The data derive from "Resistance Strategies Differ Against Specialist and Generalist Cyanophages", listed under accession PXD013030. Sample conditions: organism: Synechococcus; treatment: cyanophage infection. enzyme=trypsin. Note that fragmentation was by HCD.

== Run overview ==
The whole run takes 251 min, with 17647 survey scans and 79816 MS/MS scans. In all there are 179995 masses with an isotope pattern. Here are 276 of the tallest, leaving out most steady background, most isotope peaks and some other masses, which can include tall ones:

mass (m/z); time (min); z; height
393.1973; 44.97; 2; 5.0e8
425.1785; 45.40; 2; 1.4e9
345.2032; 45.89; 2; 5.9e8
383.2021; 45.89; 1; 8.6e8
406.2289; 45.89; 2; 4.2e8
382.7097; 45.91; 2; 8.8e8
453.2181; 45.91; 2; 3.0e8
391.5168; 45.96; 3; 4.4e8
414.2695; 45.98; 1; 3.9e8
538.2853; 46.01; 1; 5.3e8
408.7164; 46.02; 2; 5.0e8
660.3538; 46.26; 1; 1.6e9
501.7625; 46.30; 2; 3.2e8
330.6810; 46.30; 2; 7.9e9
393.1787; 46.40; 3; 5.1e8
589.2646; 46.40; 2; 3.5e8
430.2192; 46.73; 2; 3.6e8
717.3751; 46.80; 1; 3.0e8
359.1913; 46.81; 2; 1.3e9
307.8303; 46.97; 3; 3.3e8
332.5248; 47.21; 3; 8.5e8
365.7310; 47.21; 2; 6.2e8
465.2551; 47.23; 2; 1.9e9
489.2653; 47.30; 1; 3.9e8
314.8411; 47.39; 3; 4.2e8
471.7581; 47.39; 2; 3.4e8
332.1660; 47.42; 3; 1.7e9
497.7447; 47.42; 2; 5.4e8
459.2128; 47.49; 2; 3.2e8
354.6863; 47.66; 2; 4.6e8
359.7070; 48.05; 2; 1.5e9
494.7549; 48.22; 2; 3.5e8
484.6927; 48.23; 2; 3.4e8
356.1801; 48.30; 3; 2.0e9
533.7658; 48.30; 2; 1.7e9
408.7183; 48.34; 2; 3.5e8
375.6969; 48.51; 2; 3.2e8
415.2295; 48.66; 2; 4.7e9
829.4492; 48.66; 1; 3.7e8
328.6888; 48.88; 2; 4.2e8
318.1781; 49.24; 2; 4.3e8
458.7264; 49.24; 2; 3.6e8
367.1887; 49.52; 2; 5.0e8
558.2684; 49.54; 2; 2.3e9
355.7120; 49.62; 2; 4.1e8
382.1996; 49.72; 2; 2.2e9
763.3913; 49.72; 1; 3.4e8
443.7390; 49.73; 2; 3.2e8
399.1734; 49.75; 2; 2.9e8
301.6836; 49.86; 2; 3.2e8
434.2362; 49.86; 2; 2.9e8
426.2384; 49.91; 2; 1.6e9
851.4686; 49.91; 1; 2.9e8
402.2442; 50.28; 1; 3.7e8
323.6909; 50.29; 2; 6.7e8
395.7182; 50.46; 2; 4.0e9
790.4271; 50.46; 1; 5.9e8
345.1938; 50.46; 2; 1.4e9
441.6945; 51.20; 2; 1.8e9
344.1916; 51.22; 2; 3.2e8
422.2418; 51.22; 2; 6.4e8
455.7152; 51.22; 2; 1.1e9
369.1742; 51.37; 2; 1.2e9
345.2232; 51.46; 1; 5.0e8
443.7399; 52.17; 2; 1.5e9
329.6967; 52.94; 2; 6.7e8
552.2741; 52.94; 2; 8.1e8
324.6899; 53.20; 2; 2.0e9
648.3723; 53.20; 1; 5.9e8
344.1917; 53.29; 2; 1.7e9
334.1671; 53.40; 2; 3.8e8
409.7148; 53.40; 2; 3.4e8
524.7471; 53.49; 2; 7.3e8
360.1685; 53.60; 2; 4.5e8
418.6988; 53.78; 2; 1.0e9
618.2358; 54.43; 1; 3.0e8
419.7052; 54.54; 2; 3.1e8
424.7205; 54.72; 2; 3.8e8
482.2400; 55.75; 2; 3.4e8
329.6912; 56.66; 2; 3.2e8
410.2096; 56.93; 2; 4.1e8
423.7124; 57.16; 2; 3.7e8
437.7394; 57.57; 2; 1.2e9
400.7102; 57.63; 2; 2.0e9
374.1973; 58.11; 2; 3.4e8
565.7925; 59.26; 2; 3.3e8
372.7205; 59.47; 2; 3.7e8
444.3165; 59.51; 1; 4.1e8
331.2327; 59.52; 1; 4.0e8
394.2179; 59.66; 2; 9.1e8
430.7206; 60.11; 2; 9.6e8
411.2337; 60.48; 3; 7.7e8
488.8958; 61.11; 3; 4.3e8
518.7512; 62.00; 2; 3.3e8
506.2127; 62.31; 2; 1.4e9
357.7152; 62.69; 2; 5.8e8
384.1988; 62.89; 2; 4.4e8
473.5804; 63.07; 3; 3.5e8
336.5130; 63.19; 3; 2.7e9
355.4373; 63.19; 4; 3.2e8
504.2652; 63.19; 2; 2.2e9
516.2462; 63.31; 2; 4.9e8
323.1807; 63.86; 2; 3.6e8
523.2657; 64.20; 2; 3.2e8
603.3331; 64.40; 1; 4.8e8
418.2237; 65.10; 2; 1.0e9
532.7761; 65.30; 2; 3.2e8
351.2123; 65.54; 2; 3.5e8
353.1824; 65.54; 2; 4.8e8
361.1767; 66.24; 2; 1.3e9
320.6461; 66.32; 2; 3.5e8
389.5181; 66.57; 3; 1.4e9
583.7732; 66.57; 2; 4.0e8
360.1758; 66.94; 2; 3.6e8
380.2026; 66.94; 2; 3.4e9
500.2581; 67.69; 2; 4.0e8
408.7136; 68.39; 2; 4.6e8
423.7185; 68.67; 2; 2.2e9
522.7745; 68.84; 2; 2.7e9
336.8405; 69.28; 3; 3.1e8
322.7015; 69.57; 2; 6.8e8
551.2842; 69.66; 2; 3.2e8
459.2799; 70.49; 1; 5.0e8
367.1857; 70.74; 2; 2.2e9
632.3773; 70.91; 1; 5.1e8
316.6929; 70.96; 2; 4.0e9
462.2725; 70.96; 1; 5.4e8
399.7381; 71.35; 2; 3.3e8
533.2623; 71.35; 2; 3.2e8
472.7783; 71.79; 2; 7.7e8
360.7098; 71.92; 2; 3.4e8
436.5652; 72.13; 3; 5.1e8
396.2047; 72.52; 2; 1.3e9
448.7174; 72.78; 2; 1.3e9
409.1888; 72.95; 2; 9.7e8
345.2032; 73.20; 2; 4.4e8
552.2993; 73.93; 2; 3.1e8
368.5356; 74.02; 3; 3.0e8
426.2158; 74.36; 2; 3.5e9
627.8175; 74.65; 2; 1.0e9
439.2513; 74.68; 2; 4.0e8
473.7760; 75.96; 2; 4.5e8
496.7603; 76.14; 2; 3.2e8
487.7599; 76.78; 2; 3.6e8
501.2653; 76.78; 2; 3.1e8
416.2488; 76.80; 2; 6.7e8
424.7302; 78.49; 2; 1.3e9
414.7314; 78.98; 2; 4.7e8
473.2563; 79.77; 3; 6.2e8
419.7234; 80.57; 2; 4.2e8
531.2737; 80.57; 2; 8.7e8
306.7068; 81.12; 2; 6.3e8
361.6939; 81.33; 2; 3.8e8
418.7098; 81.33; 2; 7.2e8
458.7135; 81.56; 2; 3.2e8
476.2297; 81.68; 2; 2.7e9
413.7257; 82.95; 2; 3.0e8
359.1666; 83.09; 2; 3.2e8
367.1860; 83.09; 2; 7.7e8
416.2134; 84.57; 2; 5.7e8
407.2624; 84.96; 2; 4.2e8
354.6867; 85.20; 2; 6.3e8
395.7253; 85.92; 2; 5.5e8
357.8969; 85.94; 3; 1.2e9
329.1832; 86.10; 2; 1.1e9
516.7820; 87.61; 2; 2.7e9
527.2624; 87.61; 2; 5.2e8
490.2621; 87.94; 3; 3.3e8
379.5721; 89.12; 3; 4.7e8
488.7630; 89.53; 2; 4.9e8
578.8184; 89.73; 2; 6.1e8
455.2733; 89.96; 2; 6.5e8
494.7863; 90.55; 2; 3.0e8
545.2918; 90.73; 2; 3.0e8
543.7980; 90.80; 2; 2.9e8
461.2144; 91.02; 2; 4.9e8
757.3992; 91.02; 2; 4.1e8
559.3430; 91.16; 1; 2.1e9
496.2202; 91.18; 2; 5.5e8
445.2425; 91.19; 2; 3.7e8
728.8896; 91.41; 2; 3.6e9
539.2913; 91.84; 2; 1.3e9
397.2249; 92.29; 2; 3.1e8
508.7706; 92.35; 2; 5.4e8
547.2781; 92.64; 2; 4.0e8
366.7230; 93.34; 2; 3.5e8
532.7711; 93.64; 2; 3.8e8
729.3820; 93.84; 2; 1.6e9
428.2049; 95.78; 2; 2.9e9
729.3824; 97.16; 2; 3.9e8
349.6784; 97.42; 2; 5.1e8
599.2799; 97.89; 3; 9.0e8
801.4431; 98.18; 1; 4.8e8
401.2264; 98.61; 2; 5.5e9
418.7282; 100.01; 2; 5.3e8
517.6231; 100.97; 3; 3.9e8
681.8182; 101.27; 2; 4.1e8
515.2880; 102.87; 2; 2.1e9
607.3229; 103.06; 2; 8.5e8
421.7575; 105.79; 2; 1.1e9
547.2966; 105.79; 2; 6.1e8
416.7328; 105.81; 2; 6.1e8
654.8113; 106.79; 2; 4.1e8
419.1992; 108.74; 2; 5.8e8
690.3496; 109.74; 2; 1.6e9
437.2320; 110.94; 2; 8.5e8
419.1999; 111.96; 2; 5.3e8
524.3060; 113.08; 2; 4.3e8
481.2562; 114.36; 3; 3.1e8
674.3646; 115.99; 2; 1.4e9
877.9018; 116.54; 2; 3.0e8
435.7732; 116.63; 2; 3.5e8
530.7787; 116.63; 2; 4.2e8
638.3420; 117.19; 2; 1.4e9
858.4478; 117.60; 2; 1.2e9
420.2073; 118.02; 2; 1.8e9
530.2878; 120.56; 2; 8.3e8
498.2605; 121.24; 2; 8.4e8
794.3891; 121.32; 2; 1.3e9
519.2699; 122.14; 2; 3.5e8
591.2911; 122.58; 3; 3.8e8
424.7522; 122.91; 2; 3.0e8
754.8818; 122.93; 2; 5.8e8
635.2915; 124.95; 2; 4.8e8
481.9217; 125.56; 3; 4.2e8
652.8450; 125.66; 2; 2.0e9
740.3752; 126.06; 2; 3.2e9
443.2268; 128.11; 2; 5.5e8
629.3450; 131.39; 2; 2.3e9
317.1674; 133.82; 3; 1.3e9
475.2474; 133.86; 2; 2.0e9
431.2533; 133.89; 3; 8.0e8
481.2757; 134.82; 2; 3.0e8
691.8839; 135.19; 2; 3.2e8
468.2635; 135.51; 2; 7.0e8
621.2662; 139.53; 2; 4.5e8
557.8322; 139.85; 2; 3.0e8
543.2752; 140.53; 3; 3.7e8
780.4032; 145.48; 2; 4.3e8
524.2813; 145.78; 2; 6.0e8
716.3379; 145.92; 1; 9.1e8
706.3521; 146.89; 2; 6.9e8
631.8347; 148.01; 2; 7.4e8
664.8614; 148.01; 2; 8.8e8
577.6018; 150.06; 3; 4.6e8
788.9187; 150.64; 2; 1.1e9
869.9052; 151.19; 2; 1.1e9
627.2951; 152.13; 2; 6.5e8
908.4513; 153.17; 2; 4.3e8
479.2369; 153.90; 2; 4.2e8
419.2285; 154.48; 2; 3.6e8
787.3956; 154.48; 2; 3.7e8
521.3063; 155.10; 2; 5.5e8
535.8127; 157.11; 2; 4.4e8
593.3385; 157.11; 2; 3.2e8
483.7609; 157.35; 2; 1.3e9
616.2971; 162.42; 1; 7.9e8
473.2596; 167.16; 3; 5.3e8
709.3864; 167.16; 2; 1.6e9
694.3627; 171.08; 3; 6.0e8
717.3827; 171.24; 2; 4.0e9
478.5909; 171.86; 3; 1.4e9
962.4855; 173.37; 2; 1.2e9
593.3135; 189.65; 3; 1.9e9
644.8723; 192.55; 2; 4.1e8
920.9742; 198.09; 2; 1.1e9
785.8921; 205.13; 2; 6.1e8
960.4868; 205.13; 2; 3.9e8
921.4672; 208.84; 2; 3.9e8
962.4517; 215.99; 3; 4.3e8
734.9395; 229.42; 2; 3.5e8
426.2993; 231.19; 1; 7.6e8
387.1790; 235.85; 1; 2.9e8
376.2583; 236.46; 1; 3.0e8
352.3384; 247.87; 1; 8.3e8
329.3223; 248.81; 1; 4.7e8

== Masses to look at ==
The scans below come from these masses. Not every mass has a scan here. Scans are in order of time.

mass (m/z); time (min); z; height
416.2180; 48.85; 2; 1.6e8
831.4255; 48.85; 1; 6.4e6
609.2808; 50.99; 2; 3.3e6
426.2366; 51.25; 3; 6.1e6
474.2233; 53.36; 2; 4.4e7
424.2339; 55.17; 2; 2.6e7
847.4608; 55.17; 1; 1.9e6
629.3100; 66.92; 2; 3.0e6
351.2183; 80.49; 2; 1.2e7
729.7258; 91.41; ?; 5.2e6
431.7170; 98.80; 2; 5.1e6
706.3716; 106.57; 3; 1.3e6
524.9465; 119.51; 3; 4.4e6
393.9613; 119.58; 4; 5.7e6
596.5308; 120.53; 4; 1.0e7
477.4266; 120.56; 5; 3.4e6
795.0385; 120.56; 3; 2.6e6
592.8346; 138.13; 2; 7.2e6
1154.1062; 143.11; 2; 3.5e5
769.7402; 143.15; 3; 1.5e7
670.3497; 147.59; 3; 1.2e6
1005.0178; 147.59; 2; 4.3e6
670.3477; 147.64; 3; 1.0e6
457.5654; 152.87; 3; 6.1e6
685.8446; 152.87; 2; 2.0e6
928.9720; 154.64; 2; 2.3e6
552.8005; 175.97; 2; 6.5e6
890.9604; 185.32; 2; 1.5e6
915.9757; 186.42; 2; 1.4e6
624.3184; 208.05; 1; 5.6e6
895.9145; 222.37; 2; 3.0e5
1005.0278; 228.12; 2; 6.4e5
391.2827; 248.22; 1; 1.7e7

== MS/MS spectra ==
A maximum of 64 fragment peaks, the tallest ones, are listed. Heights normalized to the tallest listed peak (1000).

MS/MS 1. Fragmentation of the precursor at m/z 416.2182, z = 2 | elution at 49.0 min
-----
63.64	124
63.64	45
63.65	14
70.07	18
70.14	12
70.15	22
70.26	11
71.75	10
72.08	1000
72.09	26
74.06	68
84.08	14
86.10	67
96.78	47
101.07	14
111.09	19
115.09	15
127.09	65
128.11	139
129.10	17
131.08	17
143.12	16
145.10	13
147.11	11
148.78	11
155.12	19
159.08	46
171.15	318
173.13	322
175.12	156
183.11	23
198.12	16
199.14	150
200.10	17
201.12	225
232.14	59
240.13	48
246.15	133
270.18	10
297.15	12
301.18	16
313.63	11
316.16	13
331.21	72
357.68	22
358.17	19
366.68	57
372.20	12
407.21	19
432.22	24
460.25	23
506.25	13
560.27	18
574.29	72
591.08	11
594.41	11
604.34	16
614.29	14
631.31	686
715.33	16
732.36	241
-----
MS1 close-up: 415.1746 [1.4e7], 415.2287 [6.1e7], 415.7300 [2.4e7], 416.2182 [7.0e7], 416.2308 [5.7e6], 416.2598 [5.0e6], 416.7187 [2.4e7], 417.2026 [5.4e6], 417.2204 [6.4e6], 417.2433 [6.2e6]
Possible peptides:
  VTGNEVGR (99%)
Explained peaks: y1 175.12 | y2 232.14 | y3 331.21 | y4 460.25 | y5 574.29 | y6 631.31 | y6²⁺ 316.16 | y7 732.36 | y7²⁺ 366.68 | b2 201.12 | y6-NH3 614.29 | y7-NH3 715.33 | y7-H2O²⁺ 357.68 | y7-NH3²⁺ 358.17 | b2-H2O 183.11 | b3-H2O 240.13 | a2 173.13 | precursor-H2O²⁺ 407.21 | TG-CO internal 131.08 | TG internal 159.08 | imm V 72.08 | imm T 74.06

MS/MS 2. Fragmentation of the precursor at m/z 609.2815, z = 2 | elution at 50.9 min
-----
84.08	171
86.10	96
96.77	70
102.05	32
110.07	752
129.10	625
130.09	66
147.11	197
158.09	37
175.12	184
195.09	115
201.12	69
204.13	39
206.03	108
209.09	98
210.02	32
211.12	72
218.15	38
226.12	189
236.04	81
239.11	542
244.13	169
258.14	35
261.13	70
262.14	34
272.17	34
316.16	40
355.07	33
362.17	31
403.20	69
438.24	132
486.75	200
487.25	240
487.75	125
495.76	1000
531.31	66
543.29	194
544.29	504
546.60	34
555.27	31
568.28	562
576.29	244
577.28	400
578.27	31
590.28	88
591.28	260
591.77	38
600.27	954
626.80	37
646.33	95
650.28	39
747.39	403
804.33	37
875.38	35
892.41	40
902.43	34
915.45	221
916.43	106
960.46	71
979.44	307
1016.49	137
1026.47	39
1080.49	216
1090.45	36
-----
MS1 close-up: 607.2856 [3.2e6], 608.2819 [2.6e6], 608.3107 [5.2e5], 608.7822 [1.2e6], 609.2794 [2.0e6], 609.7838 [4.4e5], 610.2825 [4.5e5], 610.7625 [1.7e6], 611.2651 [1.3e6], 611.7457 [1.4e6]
Possible peptides:
  HTSEIEQM(ox)AR (99%)
Explained peaks: y1 175.12 | y5 650.28 | y7 892.41 | y8 979.44 | y9 1080.49 | b2 239.11 | b5 568.28 | y1-NH3 158.09 | y7-NH3 875.38 | y8-CH4SO 915.45 | y9-CH4SO 1016.49 | a2 211.12 | precursor-CH4SO²⁺ 577.28 | precursor-H2O²⁺ 600.27 | imm L/I 86.10 | imm E 102.05 | imm H 110.07

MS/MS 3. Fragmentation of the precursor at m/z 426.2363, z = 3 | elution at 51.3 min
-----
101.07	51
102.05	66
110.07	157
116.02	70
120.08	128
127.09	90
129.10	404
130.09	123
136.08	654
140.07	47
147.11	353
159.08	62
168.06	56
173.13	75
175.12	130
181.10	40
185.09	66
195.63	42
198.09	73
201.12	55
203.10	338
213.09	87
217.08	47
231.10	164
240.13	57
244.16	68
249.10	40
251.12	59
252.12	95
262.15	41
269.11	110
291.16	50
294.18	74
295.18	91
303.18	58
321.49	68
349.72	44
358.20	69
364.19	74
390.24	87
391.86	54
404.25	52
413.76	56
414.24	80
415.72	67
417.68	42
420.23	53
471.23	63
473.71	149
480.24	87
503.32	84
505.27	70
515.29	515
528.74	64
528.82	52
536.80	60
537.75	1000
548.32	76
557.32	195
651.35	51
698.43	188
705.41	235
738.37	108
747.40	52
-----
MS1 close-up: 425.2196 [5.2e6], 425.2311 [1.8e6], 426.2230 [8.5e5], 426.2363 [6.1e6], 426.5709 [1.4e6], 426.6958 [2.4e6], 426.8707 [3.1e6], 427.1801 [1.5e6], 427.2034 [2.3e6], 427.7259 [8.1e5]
Possible peptides:
  YGTEKPLK(cam)GAR (65%)
Explained peaks: y1 175.12 | y3 303.18 | y6 698.43 | y6²⁺ 349.72 | y7²⁺ 413.76 | y9²⁺ 528.82 | y10²⁺ 557.32 | y10-H2O²⁺ 548.32 | precursor-H2O³⁺ 420.23 | imm E 102.05 | imm Y 136.08

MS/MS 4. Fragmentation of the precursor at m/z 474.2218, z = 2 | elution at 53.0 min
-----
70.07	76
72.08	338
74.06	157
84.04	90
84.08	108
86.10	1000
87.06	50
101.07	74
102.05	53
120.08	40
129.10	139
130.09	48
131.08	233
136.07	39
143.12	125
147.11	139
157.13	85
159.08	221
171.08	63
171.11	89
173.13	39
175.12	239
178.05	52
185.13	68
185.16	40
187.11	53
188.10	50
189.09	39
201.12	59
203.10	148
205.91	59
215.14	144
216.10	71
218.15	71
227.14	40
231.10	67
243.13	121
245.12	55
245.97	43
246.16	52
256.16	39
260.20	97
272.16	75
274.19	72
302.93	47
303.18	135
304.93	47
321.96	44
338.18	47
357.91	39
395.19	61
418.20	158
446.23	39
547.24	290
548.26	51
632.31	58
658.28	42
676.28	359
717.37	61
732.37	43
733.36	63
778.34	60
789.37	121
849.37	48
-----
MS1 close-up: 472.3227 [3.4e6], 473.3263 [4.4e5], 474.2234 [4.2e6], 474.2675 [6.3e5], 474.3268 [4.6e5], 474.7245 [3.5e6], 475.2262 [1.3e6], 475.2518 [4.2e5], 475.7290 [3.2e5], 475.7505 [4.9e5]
Possible peptides:
  SAIEEN(deam)GAR (99%)
Explained peaks: y1 175.12 | y2 246.16 | y3 303.18 | y4 418.20 | y5 547.24 | y6 676.28 | y7 789.37 | y7²⁺ 395.19 | b2 159.08 | b3 272.16 | y6-H2O 658.28 | a2 131.08 | AI-CO internal 157.13 | AI internal 185.13 | IE-CO internal 215.14 | IE internal 243.13 | imm E-H2O 84.04 | imm L/I 86.10 | imm E 102.05

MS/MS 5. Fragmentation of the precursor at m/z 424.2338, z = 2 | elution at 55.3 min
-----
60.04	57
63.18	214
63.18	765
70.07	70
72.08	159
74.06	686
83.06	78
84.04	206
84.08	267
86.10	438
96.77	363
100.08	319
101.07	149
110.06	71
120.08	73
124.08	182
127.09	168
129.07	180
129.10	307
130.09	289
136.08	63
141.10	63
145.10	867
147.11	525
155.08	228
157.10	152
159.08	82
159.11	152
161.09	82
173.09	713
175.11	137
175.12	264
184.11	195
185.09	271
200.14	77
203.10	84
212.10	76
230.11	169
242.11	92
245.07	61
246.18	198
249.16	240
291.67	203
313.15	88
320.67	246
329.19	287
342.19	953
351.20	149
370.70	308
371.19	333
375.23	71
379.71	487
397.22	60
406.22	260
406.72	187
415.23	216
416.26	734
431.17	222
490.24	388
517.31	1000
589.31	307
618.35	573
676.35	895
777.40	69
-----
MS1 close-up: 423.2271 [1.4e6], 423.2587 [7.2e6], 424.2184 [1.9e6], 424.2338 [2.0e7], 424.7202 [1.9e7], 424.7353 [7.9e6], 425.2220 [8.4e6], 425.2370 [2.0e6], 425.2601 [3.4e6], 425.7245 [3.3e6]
Possible peptides:
  AGTTTGLAR (98%)
Explained peaks: y1 175.12 | y4 416.26 | y5 517.31 | y6 618.35 | b2 129.07 | b3 230.11 | y7-H2O²⁺ 351.20 | y8-H2O²⁺ 379.71 | b3-H2O 212.10 | b4-H2O 313.15 | a2 101.07 | precursor-H2O²⁺ 415.23 | imm T 74.06 | imm L/I 86.10

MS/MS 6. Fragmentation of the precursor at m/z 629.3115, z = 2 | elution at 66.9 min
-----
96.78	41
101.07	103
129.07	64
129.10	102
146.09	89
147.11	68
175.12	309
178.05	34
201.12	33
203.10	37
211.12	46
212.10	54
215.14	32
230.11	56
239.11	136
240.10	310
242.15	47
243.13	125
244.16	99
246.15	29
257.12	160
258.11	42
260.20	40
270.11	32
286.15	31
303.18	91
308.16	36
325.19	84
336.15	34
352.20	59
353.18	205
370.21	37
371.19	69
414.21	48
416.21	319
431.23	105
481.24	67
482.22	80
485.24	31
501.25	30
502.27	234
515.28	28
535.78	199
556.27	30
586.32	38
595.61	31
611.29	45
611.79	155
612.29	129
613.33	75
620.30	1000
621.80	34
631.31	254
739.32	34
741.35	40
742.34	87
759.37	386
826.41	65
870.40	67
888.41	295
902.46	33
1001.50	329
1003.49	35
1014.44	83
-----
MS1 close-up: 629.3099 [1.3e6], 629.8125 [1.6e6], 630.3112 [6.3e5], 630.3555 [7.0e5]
Possible peptides:
  QQLEQEAQQR (99%)
Explained peaks: y1 175.12 | y2 303.18 | y3 431.23 | y4 502.27 | y5 631.31 | y6 759.37 | y7 888.41 | y8 1001.50 | y8²⁺ 501.25 | b2 257.12 | b3 370.21 | y2-NH3 286.15 | y3-NH3 414.21 | y4-NH3 485.24 | y6-H2O 741.35 | y6-NH3 742.34 | y7-H2O 870.40 | y9-H2O²⁺ 556.27 | b2-H2O 239.11 | b2-NH3 240.10 | b3-H2O 352.20 | b3-NH3 353.18 | b4-H2O 481.24 | b4-NH3 482.22 | b6-NH3 739.32 | a1 101.07 | precursor-H2O²⁺ 620.30 | LE-CO internal 215.14 | EQ-CO internal 230.11 | QL internal 242.15 | LE internal 243.13 | EQ internal 258.11 | QLE internal 371.19

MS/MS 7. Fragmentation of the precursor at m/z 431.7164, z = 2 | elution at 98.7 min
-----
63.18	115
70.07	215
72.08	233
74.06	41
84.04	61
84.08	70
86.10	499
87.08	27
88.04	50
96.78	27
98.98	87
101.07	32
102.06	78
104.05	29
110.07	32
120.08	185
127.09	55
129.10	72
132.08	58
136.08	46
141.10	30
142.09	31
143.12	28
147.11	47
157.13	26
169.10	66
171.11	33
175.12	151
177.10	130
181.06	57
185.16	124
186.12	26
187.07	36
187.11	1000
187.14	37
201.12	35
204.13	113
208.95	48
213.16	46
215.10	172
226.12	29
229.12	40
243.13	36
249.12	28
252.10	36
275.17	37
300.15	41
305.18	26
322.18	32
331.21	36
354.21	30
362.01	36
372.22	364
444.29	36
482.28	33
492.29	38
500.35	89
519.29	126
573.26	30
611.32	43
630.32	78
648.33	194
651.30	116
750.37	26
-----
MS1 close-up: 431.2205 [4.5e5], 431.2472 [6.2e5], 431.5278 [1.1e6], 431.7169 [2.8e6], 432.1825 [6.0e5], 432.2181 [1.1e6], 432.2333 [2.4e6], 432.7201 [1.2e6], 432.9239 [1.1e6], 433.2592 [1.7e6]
Possible peptides:
  DVEFPAGK (99%)
Explained peaks: y1 147.11 | y2 204.13 | y3 275.17 | y4 372.22 | y5 519.29 | y6 648.33 | b2 215.10 | y1-H2O 129.10 | y2-H2O 186.12 | y4-H2O 354.21 | y6-H2O 630.32 | a1 88.04 | a2 187.11 | PA-CO internal 141.10 | PA internal 169.10 | VE-CO internal 201.12 | PAG internal 226.12 | VE internal 229.12 | imm P 70.07 | imm V 72.08 | imm E-H2O 84.04 | imm K-NH3 84.08 | imm E 102.06 | imm F 120.08

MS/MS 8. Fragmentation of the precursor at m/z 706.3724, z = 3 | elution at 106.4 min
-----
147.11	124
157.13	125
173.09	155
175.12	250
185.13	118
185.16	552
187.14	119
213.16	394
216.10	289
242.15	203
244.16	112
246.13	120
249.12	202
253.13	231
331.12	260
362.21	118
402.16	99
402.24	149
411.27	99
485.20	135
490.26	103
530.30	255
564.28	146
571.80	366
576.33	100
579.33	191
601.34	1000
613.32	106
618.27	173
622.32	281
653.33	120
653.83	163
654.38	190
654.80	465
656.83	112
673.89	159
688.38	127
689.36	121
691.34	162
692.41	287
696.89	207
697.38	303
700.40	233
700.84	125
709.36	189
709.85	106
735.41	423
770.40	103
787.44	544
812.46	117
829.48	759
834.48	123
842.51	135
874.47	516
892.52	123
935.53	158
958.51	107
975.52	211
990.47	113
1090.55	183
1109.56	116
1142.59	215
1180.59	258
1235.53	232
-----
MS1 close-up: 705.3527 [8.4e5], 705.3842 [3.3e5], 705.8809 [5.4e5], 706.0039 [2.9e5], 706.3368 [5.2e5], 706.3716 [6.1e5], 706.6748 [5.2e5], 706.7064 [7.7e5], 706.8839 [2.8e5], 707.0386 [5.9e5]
Possible peptides:
  KPGKPMLSSTDTSSVAQLNR (99%)
Explained peaks: y1 175.12 | y3 402.24 | y4 530.30 | y5 601.34 | y6 700.40 | y7 787.44 | y8 874.47 | y9 975.52 | y10 1090.55 | b4 411.27 | b11 1142.59 | b11²⁺ 571.80 | b12²⁺ 622.32 | b14²⁺ 709.36 | b7-NH3 735.41 | b12-H2O²⁺ 613.32 | b13-H2O²⁺ 656.83 | b14-NH3²⁺ 700.84

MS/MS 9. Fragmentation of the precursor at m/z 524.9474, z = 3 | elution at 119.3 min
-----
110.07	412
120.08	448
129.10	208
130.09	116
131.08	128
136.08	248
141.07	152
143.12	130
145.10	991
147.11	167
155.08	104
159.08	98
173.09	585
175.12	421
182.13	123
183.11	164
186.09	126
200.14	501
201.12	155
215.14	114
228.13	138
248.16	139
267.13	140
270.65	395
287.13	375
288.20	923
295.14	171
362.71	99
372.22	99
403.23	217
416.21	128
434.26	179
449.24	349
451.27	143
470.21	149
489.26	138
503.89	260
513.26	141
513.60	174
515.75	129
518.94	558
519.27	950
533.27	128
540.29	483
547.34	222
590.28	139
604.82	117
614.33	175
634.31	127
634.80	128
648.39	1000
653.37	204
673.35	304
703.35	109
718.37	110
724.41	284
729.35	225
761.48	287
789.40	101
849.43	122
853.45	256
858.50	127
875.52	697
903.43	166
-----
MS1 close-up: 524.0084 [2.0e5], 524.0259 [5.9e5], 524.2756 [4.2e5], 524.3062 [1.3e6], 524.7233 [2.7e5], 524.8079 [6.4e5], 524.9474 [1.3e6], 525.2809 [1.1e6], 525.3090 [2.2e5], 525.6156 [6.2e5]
Possible peptides:
  QVHNQLEALHDLR (99%)
Explained peaks: y1 175.12 | y2 288.20 | y3 403.23 | y4 540.29 | y4²⁺ 270.65 | y5 653.37 | y6 724.41 | y6²⁺ 362.71 | y7 853.45 | y10²⁺ 604.82 | y11²⁺ 673.35 | y11³⁺ 449.24 | b2 228.13 | b7 849.43 | b5-H2O²⁺ 295.14 | b6-NH3 703.35 | b7-H2O²⁺ 416.21 | b8-NH3 903.43 | b11-H2O²⁺ 634.31 | b11-NH3²⁺ 634.80 | a2 200.14 | precursor-H2O³⁺ 518.94 | precursor-NH3³⁺ 519.27 | imm H 110.07
Likely interfering peptide: TANITLSVTK, charge 2, m/z 524.30; its peaks: y1 147.11 | b2 173.09 | y2 248.16 | b3 287.13 | y5 547.34 | y6 648.39 | y7 761.48 | y8 875.52

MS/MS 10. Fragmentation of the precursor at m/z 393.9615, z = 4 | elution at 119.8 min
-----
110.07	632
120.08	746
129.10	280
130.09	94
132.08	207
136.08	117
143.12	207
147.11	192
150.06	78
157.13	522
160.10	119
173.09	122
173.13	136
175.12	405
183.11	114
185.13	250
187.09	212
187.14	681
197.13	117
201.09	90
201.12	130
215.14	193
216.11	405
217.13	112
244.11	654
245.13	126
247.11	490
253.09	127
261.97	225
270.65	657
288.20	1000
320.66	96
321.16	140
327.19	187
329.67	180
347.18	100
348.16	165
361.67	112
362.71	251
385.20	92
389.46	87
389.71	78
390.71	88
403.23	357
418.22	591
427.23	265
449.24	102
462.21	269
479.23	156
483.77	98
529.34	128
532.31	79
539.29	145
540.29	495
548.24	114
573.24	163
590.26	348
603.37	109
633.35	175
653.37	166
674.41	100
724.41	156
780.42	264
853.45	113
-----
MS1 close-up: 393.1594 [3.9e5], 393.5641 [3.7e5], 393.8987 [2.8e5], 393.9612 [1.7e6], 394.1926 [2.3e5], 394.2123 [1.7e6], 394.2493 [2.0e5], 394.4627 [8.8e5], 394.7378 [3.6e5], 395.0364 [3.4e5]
Same neutral mass as scan 9, in a different charge state. The peaks in common include that scan's y3, y4, y4²⁺, y5, y6, y6²⁺, y7 and y11³⁺.
Possible peptides:
  QVHNQLEALHDLR (99%)
Explained peaks: y1 175.12 | y2 288.20 | y3 403.23 | y4 540.29 | y4²⁺ 270.65 | y5 653.37 | y5²⁺ 327.19 | y6 724.41 | y6²⁺ 362.71 | y7 853.45 | y7²⁺ 427.23 | y8²⁺ 483.77 | y11³⁺ 449.24 | b4 479.23 | y7-H2O²⁺ 418.22 | y9-NH3²⁺ 539.29 | b3-H2O 347.18 | b3-NH3 348.16 | b4-NH3 462.21 | b5-NH3 590.26 | precursor-H2O⁴⁺ 389.46 | precursor-NH3⁴⁺ 389.71 | AL-CO internal 157.13 | EA-CO internal 173.09 | AL internal 185.13 | EA internal 201.09 | HD internal 253.09 | imm H 110.07

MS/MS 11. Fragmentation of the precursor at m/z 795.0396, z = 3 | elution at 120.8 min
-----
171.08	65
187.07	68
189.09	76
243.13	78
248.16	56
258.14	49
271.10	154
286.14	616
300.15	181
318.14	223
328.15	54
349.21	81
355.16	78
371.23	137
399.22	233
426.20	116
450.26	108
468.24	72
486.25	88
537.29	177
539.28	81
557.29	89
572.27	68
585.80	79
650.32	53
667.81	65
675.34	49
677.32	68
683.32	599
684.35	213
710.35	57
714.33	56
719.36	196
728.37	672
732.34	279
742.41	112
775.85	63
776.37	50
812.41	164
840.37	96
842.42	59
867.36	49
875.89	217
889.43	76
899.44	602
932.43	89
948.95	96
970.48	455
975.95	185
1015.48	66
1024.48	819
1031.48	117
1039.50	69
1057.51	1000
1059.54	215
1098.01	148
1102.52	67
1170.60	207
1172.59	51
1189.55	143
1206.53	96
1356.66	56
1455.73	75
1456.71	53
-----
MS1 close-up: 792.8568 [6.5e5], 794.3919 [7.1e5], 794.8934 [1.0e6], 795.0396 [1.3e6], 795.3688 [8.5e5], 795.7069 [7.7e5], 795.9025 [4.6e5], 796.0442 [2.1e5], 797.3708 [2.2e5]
Possible peptides:
  STFPSLAETDKPELSHDEKHD (99%)
Explained peaks: y2 271.10 | y7 867.36 | y10 1206.53 | y11²⁺ 667.81 | y13²⁺ 775.85 | y14²⁺ 840.37 | y15²⁺ 875.89 | y16²⁺ 932.43 | y17²⁺ 975.95 | y18²⁺ 1024.48 | y18³⁺ 683.32 | y19²⁺ 1098.01 | y19³⁺ 732.34 | b2 189.09 | y18-H2O²⁺ 1015.48 | b2-H2O 171.08 | b3-H2O 318.14

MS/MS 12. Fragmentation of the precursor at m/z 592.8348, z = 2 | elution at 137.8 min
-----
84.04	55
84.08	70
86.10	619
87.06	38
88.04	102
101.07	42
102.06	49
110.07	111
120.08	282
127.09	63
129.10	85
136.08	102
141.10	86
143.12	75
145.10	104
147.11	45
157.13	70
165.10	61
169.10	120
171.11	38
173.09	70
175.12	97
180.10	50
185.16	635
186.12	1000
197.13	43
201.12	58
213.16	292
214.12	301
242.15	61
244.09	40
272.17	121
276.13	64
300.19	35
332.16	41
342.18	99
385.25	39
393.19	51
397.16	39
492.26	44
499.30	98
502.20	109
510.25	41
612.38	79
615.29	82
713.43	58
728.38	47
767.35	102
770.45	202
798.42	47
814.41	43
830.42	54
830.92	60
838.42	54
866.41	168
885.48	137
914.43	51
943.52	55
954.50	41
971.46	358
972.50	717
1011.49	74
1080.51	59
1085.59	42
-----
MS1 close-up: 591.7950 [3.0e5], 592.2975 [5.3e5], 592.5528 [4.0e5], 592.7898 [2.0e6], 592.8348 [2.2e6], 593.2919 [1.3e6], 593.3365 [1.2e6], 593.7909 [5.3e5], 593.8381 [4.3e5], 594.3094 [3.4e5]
Possible peptides:
  VLSDGTINLPR (99%)
Explained peaks: y1 175.12 | y2 272.17 | y3 385.25 | y4 499.30 | y5 612.38 | y6 713.43 | y7 770.45 | y8 885.48 | y9 972.50 | y10 1085.59 | b2 213.16 | b3 300.19 | y9-H2O 954.50 | a2 185.16 | imm L/I 86.10 | imm N 87.06 | imm D 88.04

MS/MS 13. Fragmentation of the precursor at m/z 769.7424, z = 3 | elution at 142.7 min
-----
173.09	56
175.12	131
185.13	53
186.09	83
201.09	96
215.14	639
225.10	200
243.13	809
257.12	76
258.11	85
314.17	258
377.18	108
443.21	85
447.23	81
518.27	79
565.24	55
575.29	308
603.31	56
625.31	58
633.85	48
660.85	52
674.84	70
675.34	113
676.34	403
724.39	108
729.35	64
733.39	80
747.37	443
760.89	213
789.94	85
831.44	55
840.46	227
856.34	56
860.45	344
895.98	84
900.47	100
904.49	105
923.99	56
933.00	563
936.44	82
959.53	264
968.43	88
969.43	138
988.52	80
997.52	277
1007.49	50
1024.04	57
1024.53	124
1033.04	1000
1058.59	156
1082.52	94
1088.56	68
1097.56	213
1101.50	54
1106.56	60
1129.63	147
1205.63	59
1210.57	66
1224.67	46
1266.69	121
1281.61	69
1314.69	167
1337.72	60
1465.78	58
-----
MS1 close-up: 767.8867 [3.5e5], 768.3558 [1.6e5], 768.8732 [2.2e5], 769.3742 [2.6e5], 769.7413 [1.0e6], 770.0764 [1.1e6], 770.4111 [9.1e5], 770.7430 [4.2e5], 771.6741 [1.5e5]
Possible peptides:
  IEAEGQTIQAHAVVIATGASANR (99%)
Explained peaks: y1 175.12 | y4 447.23 | y5 518.27 | y6 575.29 | y7 676.34 | y8 747.37 | y9 860.45 | y10 959.53 | y11 1058.59 | y12 1129.63 | y13 1266.69 | y13²⁺ 633.85 | y14 1337.72 | y15 1465.78 | y15²⁺ 733.39 | y16²⁺ 789.94 | y17²⁺ 840.46 | y18²⁺ 904.49 | y19²⁺ 933.00 | y20²⁺ 997.52 | y21²⁺ 1033.04 | y22²⁺ 1097.56 | b2 243.13 | b3 314.17 | b4 443.21 | b12²⁺ 625.31 | b13²⁺ 674.84 | y14-NH3²⁺ 660.85 | y18-NH3²⁺ 895.98 | y19-H2O²⁺ 923.99 | y20-H2O²⁺ 988.52 | y21-H2O²⁺ 1024.04 | y21-NH3²⁺ 1024.53 | y22-H2O²⁺ 1088.56 | a2 215.14 | AT internal 173.09 | IA internal 185.13 | GQ internal 186.09 | EA internal 201.09 | AEG internal 258.11 | b13²⁺ 13C 675.34

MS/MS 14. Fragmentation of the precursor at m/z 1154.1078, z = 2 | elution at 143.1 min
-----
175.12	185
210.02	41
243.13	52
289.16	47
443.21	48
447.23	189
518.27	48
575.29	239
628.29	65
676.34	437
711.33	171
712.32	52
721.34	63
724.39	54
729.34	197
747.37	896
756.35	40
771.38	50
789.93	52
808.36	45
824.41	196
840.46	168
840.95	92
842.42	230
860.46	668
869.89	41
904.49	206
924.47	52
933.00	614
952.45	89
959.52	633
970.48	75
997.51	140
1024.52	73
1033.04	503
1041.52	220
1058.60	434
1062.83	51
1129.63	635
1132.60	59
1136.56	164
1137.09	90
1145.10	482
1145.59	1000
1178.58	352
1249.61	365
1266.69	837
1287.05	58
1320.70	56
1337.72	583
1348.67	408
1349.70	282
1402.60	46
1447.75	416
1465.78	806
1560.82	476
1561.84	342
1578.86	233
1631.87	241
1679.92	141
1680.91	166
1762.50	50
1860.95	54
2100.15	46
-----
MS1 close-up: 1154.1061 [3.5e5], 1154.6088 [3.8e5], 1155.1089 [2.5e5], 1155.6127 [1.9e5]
The same neutral mass as scan 13, in a different charge state and at about the same time. Recurring here: that scan's y14, y15, y16²⁺, y17²⁺, y18²⁺, y19²⁺, y20²⁺ and y21²⁺.
Possible peptides:
  IEAEGQTIQAHAVVIATGASANR (99%)
Explained peaks: y1 175.12 | y2 289.16 | y4 447.23 | y5 518.27 | y6 575.29 | y7 676.34 | y8 747.37 | y9 860.46 | y10 959.52 | y11 1058.60 | y12 1129.63 | y13 1266.69 | y14 1337.72 | y15 1465.78 | y16 1578.86 | y16²⁺ 789.93 | y17 1679.92 | y17²⁺ 840.46 | y18²⁺ 904.49 | y19²⁺ 933.00 | y20²⁺ 997.51 | y21²⁺ 1033.04 | b2 243.13 | b4 443.21 | b6 628.29 | b7 729.34 | b8 842.42 | b9 970.48 | b10 1041.52 | b11 1178.58 | b12 1249.61 | b13 1348.67 | b14 1447.75 | b15 1560.82 | b16 1631.87 | b19 1860.95 | y14-NH3 1320.70 | y16-NH3 1561.84 | y19-NH3²⁺ 924.47 | y21-NH3²⁺ 1024.52 | b7-H2O 711.33 | b7-NH3 712.32 | b8-H2O 824.41 | precursor-H2O²⁺ 1145.10 | precursor-NH3²⁺ 1145.59 | y17 13C 1680.91

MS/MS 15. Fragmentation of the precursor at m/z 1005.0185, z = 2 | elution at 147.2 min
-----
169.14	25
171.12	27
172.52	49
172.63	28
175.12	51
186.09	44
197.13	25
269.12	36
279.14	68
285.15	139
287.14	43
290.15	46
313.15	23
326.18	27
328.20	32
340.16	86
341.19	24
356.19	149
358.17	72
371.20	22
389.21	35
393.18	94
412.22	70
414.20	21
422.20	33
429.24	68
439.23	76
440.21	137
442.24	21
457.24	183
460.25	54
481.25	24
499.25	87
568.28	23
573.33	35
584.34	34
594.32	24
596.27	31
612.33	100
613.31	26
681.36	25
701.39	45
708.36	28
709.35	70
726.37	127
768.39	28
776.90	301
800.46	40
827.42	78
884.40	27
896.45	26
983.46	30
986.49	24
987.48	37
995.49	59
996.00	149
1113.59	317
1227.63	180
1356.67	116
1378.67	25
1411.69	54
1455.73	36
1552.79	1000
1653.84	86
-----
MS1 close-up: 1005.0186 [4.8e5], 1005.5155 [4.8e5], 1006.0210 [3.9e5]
Possible peptides:
  AVNATPVENPSEVQLAVDR (99%)
Explained peaks: y3 389.21 | y4 460.25 | y5 573.33 | y6 701.39 | y7 800.46 | y10 1113.59 | y11 1227.63 | y12 1356.67 | y13 1455.73 | y14 1552.79 | y14²⁺ 776.90 | y15 1653.84 | y15²⁺ 827.42 | b3 285.15 | b4 356.19 | b5 457.24 | b9 896.45 | y3-H2O 371.20 | y4-H2O 442.24 | b5-H2O 439.23 | b5-NH3 440.21 | a4 328.20 | a5 429.24

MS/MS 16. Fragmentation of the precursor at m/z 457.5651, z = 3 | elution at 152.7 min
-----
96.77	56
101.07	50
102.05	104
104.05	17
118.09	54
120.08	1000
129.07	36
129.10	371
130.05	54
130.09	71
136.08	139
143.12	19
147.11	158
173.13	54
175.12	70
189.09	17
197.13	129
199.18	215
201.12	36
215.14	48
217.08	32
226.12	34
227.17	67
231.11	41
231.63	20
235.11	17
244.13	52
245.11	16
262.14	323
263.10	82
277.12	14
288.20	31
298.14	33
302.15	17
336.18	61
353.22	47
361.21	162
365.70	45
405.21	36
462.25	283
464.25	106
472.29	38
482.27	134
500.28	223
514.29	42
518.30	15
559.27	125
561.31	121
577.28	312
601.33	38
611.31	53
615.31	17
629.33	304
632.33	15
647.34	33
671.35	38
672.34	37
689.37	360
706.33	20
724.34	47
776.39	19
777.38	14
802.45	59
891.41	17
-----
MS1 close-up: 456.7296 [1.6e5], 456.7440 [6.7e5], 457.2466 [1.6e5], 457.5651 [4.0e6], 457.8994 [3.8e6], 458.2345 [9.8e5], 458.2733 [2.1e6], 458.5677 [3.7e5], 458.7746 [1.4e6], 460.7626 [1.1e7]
Possible peptides:
  EIKFEFDTVDK (99%)
Explained peaks: y1 147.11 | y2 262.14 | y3 361.21 | y4 462.25 | y4²⁺ 231.63 | y5 577.28 | y6 724.34 | b4 518.30 | b5 647.34 | y1-H2O 129.10 | y1-NH3 130.09 | y2-H2O 244.13 | y2-NH3 245.11 | y5-H2O 559.27 | y6-H2O 706.33 | b3-H2O 353.22 | b4-H2O 500.28 | b5-H2O 629.33 | b6-H2O 776.39 | b6-NH3 777.38 | b7-H2O 891.41 | a1 102.05 | a2 215.14 | TV-CO internal 173.13 | DT-CO internal 189.09 | TV internal 201.12 | DT internal 217.08 | FD-CO internal 235.11 | FD internal 263.10 | FE internal 277.12 | KFE internal 405.21 | imm F 120.08

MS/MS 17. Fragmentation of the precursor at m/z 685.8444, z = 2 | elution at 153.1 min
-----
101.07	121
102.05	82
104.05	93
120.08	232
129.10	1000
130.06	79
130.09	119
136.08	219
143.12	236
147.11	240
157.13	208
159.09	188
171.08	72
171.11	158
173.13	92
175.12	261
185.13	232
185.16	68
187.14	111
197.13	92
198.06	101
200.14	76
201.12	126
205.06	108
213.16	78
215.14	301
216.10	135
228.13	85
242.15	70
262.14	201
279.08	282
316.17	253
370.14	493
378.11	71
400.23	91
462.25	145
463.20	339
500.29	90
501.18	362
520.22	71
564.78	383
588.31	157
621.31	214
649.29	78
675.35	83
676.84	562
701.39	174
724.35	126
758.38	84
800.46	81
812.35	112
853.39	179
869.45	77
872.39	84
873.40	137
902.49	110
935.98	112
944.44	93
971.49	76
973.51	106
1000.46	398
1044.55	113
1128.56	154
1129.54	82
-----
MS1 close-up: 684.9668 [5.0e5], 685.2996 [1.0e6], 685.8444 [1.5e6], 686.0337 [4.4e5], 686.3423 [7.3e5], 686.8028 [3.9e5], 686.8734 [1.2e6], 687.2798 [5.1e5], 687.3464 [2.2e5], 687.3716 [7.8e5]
Same neutral mass as scan 16, in a different charge state and at about the same time. Shared peaks include scan 16's y1, y2, y4 and y6.
Possible peptides:
  EIKFEFDTVDK (99%)
Explained peaks: y1 147.11 | y2 262.14 | y4 462.25 | y6 724.35 | y7 853.39 | y8 1000.46 | y9 1128.56 | y9²⁺ 564.78 | y1-H2O 129.10 | y1-NH3 130.09 | b4-H2O 500.29 | a1 102.05 | a2 215.14 | precursor-H2O²⁺ 676.84 | imm F 120.08

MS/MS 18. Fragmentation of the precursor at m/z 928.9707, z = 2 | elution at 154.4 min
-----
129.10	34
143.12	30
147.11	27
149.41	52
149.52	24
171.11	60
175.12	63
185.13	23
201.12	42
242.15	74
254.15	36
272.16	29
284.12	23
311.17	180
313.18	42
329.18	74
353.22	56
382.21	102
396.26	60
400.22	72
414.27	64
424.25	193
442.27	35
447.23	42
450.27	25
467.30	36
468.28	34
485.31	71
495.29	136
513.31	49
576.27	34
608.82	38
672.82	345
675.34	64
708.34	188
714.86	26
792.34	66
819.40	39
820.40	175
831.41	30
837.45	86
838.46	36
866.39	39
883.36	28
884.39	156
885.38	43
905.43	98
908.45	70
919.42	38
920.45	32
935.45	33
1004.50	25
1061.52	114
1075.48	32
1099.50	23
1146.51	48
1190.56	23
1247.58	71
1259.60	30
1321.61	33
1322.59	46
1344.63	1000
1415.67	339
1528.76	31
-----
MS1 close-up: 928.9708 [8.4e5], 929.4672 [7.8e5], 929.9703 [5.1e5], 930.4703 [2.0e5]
Possible peptides:
  GLASIAPGEGVLSEEGSQR (99%)
Explained peaks: y1 175.12 | y4 447.23 | y5 576.27 | y7 792.34 | y8 905.43 | y9 1004.50 | y10 1061.52 | y11 1190.56 | y12 1247.58 | y13 1344.63 | y13²⁺ 672.82 | y14 1415.67 | y14²⁺ 708.34 | y15 1528.76 | b2 171.11 | b3 242.15 | b4 329.18 | b5 442.27 | b6 513.31 | b4-H2O 311.17 | b5-H2O 424.25 | b6-H2O 495.29 | a2 143.12 | a5 414.27 | a6 485.31 | precursor-NH3²⁺ 920.45 | LA internal 185.13 | SI internal 201.12 | LAS-H2O internal 254.15 | LAS internal 272.16 | PGE internal 284.12

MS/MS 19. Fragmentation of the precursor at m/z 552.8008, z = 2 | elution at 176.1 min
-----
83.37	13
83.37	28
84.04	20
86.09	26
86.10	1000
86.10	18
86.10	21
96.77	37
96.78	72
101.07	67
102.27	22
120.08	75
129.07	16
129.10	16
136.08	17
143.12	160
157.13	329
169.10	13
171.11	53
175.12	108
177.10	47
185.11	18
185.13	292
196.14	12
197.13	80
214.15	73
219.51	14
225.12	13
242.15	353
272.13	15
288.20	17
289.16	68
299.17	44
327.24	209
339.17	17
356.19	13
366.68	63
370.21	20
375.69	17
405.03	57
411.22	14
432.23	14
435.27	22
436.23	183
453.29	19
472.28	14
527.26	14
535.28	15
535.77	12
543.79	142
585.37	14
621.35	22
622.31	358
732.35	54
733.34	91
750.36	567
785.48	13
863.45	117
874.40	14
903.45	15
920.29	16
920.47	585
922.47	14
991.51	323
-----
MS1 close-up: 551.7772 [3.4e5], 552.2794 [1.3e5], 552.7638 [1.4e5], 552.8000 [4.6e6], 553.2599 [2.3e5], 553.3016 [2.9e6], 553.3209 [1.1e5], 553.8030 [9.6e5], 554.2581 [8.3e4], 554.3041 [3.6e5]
Possible peptides:
  QLNQWFLR (98%)
Explained peaks: y1 175.12 | y2 288.20 | y3 435.27 | y4 621.35 | y6 863.45 | y6²⁺ 432.23 | b2 242.15 | b3 356.19 | b2-NH3 225.12 | b3-NH3 339.17 | a1 101.07 | a2 214.15 | precursor-H2O²⁺ 543.79 | imm Q-NH3 84.04 | imm L/I 86.10 | imm F 120.08

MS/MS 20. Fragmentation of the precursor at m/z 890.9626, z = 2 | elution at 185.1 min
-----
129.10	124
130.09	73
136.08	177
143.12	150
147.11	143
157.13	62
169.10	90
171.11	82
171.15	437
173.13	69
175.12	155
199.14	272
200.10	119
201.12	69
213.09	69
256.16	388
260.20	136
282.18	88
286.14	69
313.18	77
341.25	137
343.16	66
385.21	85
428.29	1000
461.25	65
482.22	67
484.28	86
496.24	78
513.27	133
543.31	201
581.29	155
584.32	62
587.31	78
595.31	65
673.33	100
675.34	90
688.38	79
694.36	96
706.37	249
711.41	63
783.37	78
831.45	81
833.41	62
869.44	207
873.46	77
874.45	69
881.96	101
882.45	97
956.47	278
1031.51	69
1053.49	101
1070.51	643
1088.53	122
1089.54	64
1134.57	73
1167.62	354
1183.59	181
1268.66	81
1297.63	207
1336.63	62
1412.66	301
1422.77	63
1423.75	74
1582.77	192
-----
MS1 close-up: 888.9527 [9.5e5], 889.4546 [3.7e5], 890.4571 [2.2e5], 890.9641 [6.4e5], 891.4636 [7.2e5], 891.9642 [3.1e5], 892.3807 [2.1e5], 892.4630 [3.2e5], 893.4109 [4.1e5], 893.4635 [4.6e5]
Possible peptides:
  VVGLDNLNSYYDPALK (99%)
Explained peaks: y1 147.11 | y2 260.20 | y4 428.29 | y5 543.31 | y6 706.37 | y7 869.44 | y8 956.47 | y9 1070.51 | y10 1183.59 | y11 1297.63 | y12 1412.66 | y14 1582.77 | b2 199.14 | b3 256.16 | b5 484.28 | y1-H2O 129.10 | y1-NH3 130.09 | y9-NH3 1053.49 | y14-NH3²⁺ 783.37 | b6-NH3 581.29 | a2 171.15 | precursor-NH3²⁺ 882.45 | GL-CO internal 143.12 | PA internal 169.10 | GL internal 171.11 | DP internal 213.09 | PAL internal 282.18 | GLD internal 286.14 | LDN internal 343.16 | VGLD internal 385.21 | imm Y 136.08

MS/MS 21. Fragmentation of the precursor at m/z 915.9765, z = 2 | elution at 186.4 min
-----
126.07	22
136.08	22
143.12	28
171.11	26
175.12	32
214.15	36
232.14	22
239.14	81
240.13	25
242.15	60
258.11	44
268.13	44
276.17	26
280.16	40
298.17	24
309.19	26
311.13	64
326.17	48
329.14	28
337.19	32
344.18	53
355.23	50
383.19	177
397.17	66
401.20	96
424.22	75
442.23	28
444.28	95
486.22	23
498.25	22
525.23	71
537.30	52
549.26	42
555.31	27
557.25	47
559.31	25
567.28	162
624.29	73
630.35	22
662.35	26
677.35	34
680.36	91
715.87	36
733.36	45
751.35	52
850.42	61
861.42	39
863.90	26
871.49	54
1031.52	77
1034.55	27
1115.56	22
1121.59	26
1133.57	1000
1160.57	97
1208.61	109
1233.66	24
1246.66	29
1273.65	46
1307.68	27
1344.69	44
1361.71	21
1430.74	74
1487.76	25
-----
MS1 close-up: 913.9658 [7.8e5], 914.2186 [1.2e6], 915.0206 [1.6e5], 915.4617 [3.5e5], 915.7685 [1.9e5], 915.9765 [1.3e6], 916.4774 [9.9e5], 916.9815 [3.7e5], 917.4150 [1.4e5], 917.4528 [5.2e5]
Possible peptides:
  (ac)-TLSGPSIPSVVASSTETR (99%)
Explained peaks: y1 175.12 | y2 276.17 | y7 751.35 | y8 850.42 | y11 1133.57 | y12 1246.66 | y14 1430.74 | y14²⁺ 715.87 | y15 1487.76 | b3 344.18 | b4 401.20 | b5 498.25 | y11-H2O 1115.56 | b2-H2O 239.14 | b3-H2O 326.17 | b4-H2O 383.19 | b6-H2O 567.28 | b7-H2O 680.36 | b14-H2O 1307.68 | VA-CO internal 143.12 | VA internal 171.11 | PSI-H2O internal 280.16 | PSI internal 298.17 | SGPS internal 329.14

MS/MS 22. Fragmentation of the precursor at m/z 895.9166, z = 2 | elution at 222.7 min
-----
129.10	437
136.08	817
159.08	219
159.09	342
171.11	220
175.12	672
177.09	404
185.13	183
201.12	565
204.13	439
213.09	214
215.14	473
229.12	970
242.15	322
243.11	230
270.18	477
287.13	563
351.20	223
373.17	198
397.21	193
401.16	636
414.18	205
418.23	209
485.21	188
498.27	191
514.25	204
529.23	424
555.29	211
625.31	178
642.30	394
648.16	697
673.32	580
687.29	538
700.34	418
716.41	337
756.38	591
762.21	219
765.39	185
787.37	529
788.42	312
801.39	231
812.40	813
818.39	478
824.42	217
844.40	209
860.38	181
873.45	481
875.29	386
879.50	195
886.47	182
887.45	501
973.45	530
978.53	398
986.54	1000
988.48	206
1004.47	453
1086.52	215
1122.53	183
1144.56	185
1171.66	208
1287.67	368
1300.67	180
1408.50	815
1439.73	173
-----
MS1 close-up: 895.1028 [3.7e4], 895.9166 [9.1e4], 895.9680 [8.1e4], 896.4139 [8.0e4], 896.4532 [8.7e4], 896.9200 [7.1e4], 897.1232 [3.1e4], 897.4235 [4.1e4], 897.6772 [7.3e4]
Possible peptides:
  VEIDC(cam)VAWLGDDLQTG (90%)
Explained peaks: y2 177.09 | y4 418.23 | y8 818.39 | y9 1004.47 | b2 229.12 | b7 787.37 | b8 973.45 | b9 1086.52 | y2-H2O 159.08 | y3-H2O 287.13 | y7-H2O 687.29 | a2 201.12 | LGDD internal 401.16 | imm W 159.09

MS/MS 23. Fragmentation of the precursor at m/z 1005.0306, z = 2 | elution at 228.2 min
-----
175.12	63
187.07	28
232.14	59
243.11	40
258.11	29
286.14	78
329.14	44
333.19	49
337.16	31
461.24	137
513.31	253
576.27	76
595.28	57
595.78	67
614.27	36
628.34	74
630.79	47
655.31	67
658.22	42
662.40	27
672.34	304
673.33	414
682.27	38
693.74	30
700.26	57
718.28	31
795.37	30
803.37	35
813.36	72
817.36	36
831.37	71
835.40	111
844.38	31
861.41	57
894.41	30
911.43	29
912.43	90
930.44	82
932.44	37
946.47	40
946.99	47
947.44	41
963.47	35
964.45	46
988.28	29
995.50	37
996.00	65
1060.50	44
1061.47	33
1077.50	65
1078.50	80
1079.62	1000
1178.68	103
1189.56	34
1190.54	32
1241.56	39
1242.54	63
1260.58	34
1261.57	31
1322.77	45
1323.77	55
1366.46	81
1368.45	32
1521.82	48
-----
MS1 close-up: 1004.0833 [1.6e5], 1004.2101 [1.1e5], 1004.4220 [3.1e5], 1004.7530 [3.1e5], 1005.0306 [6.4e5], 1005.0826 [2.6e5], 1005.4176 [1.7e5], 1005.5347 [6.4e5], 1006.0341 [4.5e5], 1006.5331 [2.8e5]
Possible peptides:
  ETSGLDDLVPQLIDPIAGR (90%)
Explained peaks: y1 175.12 | y2 232.14 | y5 513.31 | y6 628.34 | y10 1079.62 | y11 1178.68 | y14 1521.82 | b7 718.28 | b8 831.37 | b9 930.44 | b8-H2O 813.36 | b9-H2O 912.43 | a8 803.37 | GLD internal 286.14

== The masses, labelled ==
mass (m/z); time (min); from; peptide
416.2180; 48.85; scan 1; VTGNEVGR
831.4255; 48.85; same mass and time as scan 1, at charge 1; VTGNEVGR
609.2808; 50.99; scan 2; HTSEIEQM(ox)AR
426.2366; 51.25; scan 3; YGTEKPLK(cam)GAR (uncertain)
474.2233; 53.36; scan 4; SAIEEN(deam)GAR
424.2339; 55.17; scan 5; AGTTTGLAR
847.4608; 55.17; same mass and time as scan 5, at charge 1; AGTTTGLAR
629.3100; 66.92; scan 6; QQLEQEAQQR
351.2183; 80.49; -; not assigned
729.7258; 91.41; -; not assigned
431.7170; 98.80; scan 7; DVEFPAGK
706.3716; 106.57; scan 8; KPGKPMLSSTDTSSVAQLNR
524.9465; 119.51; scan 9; QVHNQLEALHDLR
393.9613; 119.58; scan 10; QVHNQLEALHDLR
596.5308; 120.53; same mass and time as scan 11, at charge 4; STFPSLAETDKPELSHDEKHD
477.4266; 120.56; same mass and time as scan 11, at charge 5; STFPSLAETDKPELSHDEKHD
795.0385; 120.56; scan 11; STFPSLAETDKPELSHDEKHD
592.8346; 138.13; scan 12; VLSDGTINLPR
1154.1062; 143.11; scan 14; IEAEGQTIQAHAVVIATGASANR
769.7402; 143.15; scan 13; IEAEGQTIQAHAVVIATGASANR
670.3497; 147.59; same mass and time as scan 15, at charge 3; AVNATPVENPSEVQLAVDR
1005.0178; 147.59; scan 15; AVNATPVENPSEVQLAVDR
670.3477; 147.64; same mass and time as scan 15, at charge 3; AVNATPVENPSEVQLAVDR
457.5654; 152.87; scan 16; EIKFEFDTVDK
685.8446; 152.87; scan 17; EIKFEFDTVDK
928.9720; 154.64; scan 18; GLASIAPGEGVLSEEGSQR
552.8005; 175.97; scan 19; QLNQWFLR
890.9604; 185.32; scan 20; VVGLDNLNSYYDPALK
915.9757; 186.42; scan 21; (ac)-TLSGPSIPSVVASSTETR
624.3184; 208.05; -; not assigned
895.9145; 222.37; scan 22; VEIDC(cam)VAWLGDDLQTG
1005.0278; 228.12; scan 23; ETSGLDDLVPQLIDPIAGR
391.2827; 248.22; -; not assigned